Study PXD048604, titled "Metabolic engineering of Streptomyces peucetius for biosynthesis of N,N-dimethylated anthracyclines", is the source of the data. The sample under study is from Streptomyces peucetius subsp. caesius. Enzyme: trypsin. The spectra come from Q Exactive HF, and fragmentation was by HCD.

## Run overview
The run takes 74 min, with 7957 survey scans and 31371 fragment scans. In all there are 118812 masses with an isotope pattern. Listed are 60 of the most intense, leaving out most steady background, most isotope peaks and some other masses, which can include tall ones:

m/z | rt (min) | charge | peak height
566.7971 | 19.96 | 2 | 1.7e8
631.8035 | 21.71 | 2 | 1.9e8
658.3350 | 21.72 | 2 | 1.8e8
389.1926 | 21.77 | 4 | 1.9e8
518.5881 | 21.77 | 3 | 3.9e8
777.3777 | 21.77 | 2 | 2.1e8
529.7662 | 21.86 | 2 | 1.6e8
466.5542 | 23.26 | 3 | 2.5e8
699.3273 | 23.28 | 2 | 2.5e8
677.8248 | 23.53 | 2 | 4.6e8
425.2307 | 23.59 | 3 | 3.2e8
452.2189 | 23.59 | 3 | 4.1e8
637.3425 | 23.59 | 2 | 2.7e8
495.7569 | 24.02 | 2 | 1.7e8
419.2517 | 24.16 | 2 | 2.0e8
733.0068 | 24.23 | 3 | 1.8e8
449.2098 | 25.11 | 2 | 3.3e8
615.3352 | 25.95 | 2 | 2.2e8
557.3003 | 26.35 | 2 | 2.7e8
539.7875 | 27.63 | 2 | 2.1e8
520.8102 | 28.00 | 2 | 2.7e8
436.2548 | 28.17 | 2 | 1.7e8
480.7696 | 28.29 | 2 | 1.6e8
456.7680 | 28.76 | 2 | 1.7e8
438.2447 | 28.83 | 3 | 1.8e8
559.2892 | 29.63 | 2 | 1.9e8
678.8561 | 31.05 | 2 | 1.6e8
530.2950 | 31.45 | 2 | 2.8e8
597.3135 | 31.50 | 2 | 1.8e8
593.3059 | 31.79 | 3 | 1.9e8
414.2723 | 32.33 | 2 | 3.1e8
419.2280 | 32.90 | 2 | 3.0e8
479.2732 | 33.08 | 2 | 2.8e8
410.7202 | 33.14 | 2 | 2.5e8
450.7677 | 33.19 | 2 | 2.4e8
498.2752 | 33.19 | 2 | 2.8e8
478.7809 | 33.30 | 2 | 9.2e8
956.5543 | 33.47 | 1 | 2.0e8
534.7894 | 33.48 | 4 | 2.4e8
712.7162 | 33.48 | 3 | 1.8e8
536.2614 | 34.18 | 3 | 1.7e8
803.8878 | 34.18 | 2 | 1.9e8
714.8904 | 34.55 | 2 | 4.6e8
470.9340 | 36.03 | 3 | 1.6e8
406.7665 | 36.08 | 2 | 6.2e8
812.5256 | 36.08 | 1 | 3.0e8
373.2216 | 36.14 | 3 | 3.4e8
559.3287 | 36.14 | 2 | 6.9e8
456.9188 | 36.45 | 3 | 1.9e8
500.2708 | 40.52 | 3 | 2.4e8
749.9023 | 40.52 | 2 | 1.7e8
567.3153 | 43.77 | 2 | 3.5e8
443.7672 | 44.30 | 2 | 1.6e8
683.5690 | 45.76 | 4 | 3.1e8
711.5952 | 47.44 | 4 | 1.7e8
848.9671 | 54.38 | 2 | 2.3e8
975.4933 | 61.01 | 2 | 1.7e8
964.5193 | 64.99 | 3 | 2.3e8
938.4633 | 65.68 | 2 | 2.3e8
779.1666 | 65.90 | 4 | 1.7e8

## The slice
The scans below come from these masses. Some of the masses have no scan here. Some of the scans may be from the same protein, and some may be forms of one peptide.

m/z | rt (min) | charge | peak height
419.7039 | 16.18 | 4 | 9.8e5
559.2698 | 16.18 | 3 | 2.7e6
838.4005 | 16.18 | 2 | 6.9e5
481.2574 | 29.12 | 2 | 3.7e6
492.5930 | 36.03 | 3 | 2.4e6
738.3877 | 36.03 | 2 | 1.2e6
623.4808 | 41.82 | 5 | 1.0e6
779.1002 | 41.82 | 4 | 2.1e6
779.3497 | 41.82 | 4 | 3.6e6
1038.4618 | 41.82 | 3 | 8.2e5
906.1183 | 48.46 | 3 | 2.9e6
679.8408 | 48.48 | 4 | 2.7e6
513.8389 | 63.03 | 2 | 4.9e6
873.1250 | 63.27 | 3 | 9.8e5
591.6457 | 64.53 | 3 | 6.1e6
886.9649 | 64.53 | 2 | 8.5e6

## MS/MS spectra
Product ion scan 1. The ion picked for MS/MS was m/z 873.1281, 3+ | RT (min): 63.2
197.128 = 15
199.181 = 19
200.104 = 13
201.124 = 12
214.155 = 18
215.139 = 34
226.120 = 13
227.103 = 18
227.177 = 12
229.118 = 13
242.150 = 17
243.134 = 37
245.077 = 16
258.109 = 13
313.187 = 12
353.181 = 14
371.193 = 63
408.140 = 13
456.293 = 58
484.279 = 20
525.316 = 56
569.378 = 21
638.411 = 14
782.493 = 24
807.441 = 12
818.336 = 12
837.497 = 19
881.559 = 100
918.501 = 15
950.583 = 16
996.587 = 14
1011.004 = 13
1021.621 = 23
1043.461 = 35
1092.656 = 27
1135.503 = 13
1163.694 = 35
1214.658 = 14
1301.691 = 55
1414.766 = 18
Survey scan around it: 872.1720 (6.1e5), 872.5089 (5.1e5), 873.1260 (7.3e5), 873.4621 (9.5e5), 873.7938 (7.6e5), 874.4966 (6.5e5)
ID: LEQLLDEYAQISSMDPSKLPAIR [firm]
Peak assignments:
internal LL-CO	199.18
internal AQ	200.10
internal IS	201.12
internal QL-CO	214.16
a2	215.14
internal LL	227.18
internal LD	229.12
internal QL	242.15
b2	243.13
internal DE	245.08
internal EQ	258.11
internal AQI	313.19
b3-H2O	353.18
b3	371.19
internal DEY	408.14
y4	456.29
b4	484.28
y5	569.38
y15²⁺	807.44
y8	881.56
y9	996.59
y18²⁺	1011.00
y11	1214.66
y12	1301.69
y13	1414.77

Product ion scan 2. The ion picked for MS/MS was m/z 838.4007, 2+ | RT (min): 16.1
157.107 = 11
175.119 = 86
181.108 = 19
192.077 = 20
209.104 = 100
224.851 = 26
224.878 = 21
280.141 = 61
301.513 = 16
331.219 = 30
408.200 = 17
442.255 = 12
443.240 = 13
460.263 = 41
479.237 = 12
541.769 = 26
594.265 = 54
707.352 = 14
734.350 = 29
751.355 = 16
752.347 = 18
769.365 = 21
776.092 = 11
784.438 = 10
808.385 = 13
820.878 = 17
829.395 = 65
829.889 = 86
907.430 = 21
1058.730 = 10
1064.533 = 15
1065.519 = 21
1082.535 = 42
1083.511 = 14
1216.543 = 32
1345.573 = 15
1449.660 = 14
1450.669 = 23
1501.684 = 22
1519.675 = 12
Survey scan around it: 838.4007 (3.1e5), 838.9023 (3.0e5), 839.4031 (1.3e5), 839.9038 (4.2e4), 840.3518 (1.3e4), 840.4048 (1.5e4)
ID: AHAQADLAEHGDERR [firm]
Peak assignments:
y1-H2O	157.11
y1	175.12
a2	181.11
b2	209.10
b3	280.14
y2	331.22
b4	408.20
y3-H2O	442.26
y3-NH3	443.24
y3	460.26
b5	479.24
y9²⁺	541.77
b6	594.27
b7	707.35
y13²⁺	734.35
b14²⁺	751.36
y6-NH3	752.35
y6	769.37
parent-H2O²⁺	829.40
parent-NH3²⁺	829.89
b9	907.43
y9-H2O	1064.53
y9-NH3	1065.52
y9	1082.54
b11-H2O	1083.51
b12	1216.54
b13	1345.57
y13-NH3	1450.67
b14	1501.68

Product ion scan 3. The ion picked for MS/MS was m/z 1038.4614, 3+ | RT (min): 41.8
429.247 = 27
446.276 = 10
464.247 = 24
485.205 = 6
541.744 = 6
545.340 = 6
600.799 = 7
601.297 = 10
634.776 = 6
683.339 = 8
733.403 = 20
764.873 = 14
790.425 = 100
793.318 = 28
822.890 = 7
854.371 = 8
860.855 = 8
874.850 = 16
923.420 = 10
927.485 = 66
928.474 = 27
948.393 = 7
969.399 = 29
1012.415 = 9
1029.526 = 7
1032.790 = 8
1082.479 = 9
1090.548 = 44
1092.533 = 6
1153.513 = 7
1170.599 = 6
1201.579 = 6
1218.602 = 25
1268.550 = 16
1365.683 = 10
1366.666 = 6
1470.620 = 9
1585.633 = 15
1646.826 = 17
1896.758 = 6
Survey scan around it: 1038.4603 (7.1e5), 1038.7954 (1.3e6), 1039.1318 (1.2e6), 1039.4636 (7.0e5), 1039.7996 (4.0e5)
ID: NTDTREHDIADSDDYFQYHGGMVATVR [firm]
Peak assignments:
y4-NH3	429.25
y4	446.28
y9²⁺	464.25
b8²⁺	485.21
b9²⁺	541.74
y5	545.34
y11-H2O²⁺	600.80
y11-NH3²⁺	601.30
b11²⁺	634.78
y12²⁺	683.34
y7	733.40
y13²⁺	764.87
y8	790.43
b14²⁺	793.32
b7	854.37
b15²⁺	874.85
y16²⁺	923.42
y9	927.49
b16²⁺	948.39
b8	969.40
b17²⁺	1012.42
parent-NH3³⁺	1032.79
b9	1082.48
y10	1090.55
b10	1153.51
y11-NH3	1201.58
y11	1218.60
b11	1268.55
y12	1365.68
b13	1470.62
b14	1585.63

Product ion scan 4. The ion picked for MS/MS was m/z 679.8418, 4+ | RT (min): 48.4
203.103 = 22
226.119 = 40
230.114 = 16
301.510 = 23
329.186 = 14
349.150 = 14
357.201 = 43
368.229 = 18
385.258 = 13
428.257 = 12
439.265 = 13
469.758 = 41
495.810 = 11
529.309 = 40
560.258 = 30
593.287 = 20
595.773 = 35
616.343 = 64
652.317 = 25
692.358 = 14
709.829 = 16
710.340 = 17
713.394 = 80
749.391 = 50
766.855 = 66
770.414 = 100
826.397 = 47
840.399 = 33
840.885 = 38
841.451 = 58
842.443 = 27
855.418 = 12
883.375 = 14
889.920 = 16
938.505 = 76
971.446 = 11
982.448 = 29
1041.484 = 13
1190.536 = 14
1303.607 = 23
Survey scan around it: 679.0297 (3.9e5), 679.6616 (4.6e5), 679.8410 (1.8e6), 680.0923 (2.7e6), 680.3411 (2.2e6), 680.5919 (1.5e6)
ID: TTDEIDHAVHALN[Deamidated]GGFVPAGPSGSPLR [firm]
Peak assignments:
b2	203.10
internal PAG	226.12
y7²⁺	357.20
y3-NH3	368.23
y3	385.26
y10²⁺	469.76
y5	529.31
b5	560.26
b11²⁺	595.77
y6	616.34
b12²⁺	652.32
b13²⁺	709.83
y7	713.39
b15²⁺	766.86
y8	770.41
b16²⁺	840.40
y9	841.45
b8	883.38
b17²⁺	889.92
y10	938.51
b9	982.45
b11	1190.54

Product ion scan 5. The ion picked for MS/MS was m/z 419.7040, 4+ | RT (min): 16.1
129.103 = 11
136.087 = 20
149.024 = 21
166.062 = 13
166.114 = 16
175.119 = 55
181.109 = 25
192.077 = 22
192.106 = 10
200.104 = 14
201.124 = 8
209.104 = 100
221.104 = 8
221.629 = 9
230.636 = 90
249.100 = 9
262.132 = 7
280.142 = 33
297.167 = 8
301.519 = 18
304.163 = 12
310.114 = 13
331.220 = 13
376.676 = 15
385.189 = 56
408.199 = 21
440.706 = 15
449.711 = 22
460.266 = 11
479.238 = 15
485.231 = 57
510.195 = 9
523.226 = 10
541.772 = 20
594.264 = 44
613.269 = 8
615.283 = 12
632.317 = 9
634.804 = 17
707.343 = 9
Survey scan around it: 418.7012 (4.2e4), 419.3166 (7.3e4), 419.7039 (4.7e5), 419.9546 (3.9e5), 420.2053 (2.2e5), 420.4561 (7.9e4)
The same neutral mass as scan 2, in a different charge state and at about the same time. Recurring here: scan 2's b4, b5, b6, b7, y1, y2, y3 and y9²⁺.
ID: AHAQADLAEHGDERR [firm]
Peak assignments:
y2²⁺	166.11
y1	175.12
a2	181.11
internal AQ	200.10
b2	209.10
y3-H2O²⁺	221.63
y3²⁺	230.64
b3-H2O	262.13
b3	280.14
internal HGD	310.11
y2	331.22
y6-NH3²⁺	376.68
y6²⁺	385.19
b4	408.20
y7-H2O²⁺	440.71
y7²⁺	449.71
y3	460.27
b5	479.24
y8²⁺	485.23
y9²⁺	541.77
b6	594.26
y5-NH3	615.28
y5	632.32
y11²⁺	634.80
b7	707.34

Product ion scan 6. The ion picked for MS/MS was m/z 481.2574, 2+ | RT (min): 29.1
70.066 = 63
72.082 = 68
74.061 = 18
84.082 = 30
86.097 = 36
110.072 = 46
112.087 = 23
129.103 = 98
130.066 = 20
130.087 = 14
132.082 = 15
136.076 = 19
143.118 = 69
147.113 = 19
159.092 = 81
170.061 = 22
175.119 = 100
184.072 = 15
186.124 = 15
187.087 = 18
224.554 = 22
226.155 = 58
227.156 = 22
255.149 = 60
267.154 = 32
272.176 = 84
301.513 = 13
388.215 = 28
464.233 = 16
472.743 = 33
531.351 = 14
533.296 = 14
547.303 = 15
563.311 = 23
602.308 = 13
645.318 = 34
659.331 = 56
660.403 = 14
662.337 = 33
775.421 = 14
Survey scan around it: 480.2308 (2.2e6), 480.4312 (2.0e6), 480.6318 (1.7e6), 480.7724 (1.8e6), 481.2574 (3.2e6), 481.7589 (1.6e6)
ID: WIEAMRR [good]
Peak assignments:
immonium L/I	86.10
immonium R-NH3	112.09
immonium W	159.09
y1	175.12
y4²⁺	267.15
a2	272.18
y6²⁺	388.22
parent-NH3²⁺	472.74
y4	533.30
y5-NH3	645.32
y5	662.34
y6	775.42

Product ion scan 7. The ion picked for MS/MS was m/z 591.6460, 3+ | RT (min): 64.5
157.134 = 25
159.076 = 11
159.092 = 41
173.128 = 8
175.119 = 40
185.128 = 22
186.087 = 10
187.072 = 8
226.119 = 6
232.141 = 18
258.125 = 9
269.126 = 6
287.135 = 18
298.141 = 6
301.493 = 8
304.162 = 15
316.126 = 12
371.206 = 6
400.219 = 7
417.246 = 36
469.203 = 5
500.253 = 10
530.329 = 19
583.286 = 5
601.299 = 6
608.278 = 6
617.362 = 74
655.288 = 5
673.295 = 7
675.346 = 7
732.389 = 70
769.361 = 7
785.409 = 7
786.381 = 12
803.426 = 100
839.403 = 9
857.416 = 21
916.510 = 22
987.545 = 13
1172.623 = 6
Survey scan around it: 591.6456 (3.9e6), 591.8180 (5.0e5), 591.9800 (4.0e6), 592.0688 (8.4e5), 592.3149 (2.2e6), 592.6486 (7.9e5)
ID: LAWETGQALADSLLER [firm]
Peak assignments:
a2	157.13
internal TG	159.08
immonium W	159.09
y1	175.12
b2	185.13
internal GQ	186.09
internal AD	187.07
internal AW	258.13
y2-NH3	287.14
y2	304.16
b3	371.21
y3-NH3	400.22
y3	417.25
b4	500.25
y4	530.33
b5-H2O	583.29
b5	601.30
y5	617.36
y6	732.39
y7-H2O	785.41
b7	786.38
y7	803.43
b8-H2O	839.40
b8	857.42
y8	916.51
y9	987.55
y11	1172.62

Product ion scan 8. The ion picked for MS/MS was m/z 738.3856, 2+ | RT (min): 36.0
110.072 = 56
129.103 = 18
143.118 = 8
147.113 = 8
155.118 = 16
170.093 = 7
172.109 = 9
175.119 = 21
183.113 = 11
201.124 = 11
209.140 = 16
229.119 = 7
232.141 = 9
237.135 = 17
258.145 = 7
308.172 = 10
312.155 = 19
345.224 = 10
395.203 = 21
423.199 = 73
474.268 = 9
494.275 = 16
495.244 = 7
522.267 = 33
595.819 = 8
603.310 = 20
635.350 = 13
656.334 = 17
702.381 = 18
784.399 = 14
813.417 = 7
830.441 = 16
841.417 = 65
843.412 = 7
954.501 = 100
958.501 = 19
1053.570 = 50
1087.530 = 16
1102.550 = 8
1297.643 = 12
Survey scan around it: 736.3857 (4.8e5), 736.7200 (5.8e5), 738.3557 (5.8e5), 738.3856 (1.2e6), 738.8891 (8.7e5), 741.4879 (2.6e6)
ID: DGLHVLGGAPTGPER [firm]
Peak assignments:
immonium H	110.07
y1	175.12
internal HV-CO	209.14
internal HV	237.14
a3	258.15
internal GLH	308.17
a4	395.20
b4	423.20
a5	494.28
b5	522.27
y12²⁺	595.82
b6	635.35
y6	656.33
y8	784.40
y9	841.42
y10	954.50
y11	1053.57

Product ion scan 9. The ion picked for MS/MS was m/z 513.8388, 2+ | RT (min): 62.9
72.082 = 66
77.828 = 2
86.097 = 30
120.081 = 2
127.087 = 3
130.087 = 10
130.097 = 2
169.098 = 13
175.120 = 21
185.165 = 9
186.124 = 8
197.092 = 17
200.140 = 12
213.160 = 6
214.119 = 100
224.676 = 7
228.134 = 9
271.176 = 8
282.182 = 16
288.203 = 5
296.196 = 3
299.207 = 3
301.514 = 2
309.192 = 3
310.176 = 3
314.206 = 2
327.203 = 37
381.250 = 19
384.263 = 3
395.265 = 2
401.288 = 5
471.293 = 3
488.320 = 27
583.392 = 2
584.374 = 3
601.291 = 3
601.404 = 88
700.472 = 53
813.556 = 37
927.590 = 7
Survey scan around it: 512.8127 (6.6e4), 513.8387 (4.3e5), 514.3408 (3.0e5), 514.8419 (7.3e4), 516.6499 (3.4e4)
ID: VNLVLSILR [firm]
Peak assignments:
immonium V	72.08
immonium L/I	86.10
y1	175.12
internal LV-CO	185.17
a2	186.12
b2-NH3	197.09
internal NL-CO	200.14
internal LV	213.16
b2	214.12
internal NL	228.13
y2-NH3	271.18
y2	288.20
internal LSI-H2O	296.20
a3	299.21
b3-H2O	309.19
b3-NH3	310.18
internal LSI	314.21
b3	327.20
y3-NH3	384.26
y3	401.29
y4-NH3	471.29
y4	488.32
y5-H2O	583.39
y5-NH3	584.37
y5	601.40
y6	700.47
y7	813.56

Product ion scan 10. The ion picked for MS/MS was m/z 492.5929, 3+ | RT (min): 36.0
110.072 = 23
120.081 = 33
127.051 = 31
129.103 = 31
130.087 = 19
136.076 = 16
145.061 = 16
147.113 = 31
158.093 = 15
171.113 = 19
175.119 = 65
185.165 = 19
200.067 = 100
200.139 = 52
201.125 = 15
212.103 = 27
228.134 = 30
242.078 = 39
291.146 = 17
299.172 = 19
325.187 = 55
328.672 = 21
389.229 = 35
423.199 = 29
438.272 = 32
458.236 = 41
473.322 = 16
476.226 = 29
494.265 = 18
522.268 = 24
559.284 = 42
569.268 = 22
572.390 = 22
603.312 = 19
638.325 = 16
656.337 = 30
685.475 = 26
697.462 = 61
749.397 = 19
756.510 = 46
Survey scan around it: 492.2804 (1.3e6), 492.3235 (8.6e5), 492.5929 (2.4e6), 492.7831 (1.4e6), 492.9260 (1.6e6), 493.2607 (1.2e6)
Same neutral mass as scan 8, at another charge and at about the same time. The peaks in common include that scan's b4, b5, y1 and y6.
ID: DGLHVLGGAPTGPER [firm]
Peak assignments:
immonium H	110.07
a2	145.06
y1-NH3	158.09
y1	175.12
b4²⁺	212.10
y6²⁺	328.67
b4	423.20
y4	458.24
b5	522.27
y5	559.28
y6-H2O	638.33
y6	656.34
b8	749.40
Probably mixed in: NLALVIGKR, 2+, precursor 492.32. Ions: b2 228.13, b3 299.17, y4 473.32, y5 572.39, y6 685.48, y7 756.51

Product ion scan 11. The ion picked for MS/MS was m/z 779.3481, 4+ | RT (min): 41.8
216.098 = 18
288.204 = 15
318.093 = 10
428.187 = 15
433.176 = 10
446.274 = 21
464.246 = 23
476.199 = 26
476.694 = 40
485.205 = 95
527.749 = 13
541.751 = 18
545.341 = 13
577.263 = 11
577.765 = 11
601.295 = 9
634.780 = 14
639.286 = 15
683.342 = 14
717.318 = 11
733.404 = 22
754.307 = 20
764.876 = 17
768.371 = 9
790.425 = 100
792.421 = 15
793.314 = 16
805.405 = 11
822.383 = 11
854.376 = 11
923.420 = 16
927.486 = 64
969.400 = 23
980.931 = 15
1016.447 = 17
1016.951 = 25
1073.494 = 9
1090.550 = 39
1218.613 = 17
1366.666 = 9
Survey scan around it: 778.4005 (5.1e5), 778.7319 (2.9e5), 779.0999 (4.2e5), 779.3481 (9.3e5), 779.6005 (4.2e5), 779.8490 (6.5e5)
ID: NTDTREHDIADSDDYFQYHGGMVATVR at M+1 [firm]
Peak assignments:
b2	216.10
internal DSD	318.09
y4	446.27
y9²⁺	464.25
b8-H2O²⁺	476.20
b8-NH3²⁺	476.69
b8²⁺	485.21
b9²⁺	541.75
y5	545.34
b10²⁺	577.26
b10²⁺ 13C	577.77
y11-NH3²⁺	601.30
b11²⁺	634.78
y12²⁺	683.34
b6	717.32
y7	733.40
y13²⁺	764.88
y8	790.43
y14²⁺	822.38
b7	854.38
y16²⁺	923.42
y9	927.49
b8	969.40
y17²⁺	980.93
y18²⁺	1016.45
y18²⁺ 13C	1016.95
y10	1090.55
y11	1218.61

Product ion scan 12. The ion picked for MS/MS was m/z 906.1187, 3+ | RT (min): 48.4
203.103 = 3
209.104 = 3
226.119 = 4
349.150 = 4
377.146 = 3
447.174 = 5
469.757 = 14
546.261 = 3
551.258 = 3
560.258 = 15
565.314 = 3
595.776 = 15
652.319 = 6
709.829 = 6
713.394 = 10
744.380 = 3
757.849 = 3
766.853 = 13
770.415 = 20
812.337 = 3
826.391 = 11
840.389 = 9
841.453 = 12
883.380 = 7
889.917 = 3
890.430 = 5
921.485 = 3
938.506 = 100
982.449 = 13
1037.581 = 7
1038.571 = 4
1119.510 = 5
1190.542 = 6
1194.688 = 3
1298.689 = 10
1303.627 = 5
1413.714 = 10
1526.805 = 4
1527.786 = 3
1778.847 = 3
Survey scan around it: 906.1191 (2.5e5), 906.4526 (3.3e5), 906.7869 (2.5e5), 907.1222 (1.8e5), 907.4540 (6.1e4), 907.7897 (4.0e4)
The same neutral mass as scan 4, in a different charge state and at about the same time. Shared peaks include scan 4's b15²⁺, b16²⁺, b17²⁺, y7, y8, y9, y10 and y10²⁺.
ID: TTDEIDHAVHALN[Deamidated]GGFVPAGPSGSPLR [firm]
Peak assignments:
b2	203.10
internal HA	209.10
internal PAG	226.12
internal N[Deamidated]GGF	377.15
b4	447.17
y10²⁺	469.76
b10-H2O²⁺	551.26
b5	560.26
b11²⁺	595.78
b12²⁺	652.32
b13²⁺	709.83
y7	713.39
b15-H2O²⁺	757.85
b15²⁺	766.85
y8	770.42
b7	812.34
b16²⁺	840.39
y9	841.45
b8	883.38
b17²⁺	889.92
y10-NH3	921.49
y10	938.51
b9	982.45
y11	1037.58
b10	1119.51
b11	1190.54
y14	1298.69
b12	1303.63
y15	1413.71
y16	1526.81
b17	1778.85

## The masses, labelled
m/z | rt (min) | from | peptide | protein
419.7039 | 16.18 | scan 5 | AHAQADLAEHGDERR | cobN
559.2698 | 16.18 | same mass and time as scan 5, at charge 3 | AHAQADLAEHGDERR | cobN
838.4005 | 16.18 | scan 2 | AHAQADLAEHGDERR | cobN
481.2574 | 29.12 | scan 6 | WIEAMRR | cobN
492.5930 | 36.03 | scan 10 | DGLHVLGGAPTGPER | cobN
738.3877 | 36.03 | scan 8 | DGLHVLGGAPTGPER | cobN
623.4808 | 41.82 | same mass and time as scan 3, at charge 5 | NTDTREHDIADSDDYFQYHGGMVATVR | cobN
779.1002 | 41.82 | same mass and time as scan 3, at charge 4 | NTDTREHDIADSDDYFQYHGGMVATVR | cobN
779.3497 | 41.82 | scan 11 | NTDTREHDIADSDDYFQYHGGMVATVR at M+1 | cobN
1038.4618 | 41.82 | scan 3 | NTDTREHDIADSDDYFQYHGGMVATVR | cobN
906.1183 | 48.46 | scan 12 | TTDEIDHAVHALN[Deamidated]GGFVPAGPSGSPLR | cobN
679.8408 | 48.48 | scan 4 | TTDEIDHAVHALN[Deamidated]GGFVPAGPSGSPLR | cobN
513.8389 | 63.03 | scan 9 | VNLVLSILR | cobN
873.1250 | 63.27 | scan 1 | LEQLLDEYAQISSMDPSKLPAIR | cobN
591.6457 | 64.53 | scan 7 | LAWETGQALADSLLER | cobN
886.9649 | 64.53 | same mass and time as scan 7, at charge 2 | LAWETGQALADSLLER | cobN

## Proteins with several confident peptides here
- Scans 1, 2, 3, 4, 5, 6, 7, 8, 9, 10, 11 and 12: 8 peptides of Cobaltochelatase subunit CobN (cobN, A0ABY6I545). These scans cover residues 610-632, 680-703, 783-809, 833-848, 955-969, 1039-1065 and 1107-1113 of its 1212 residues.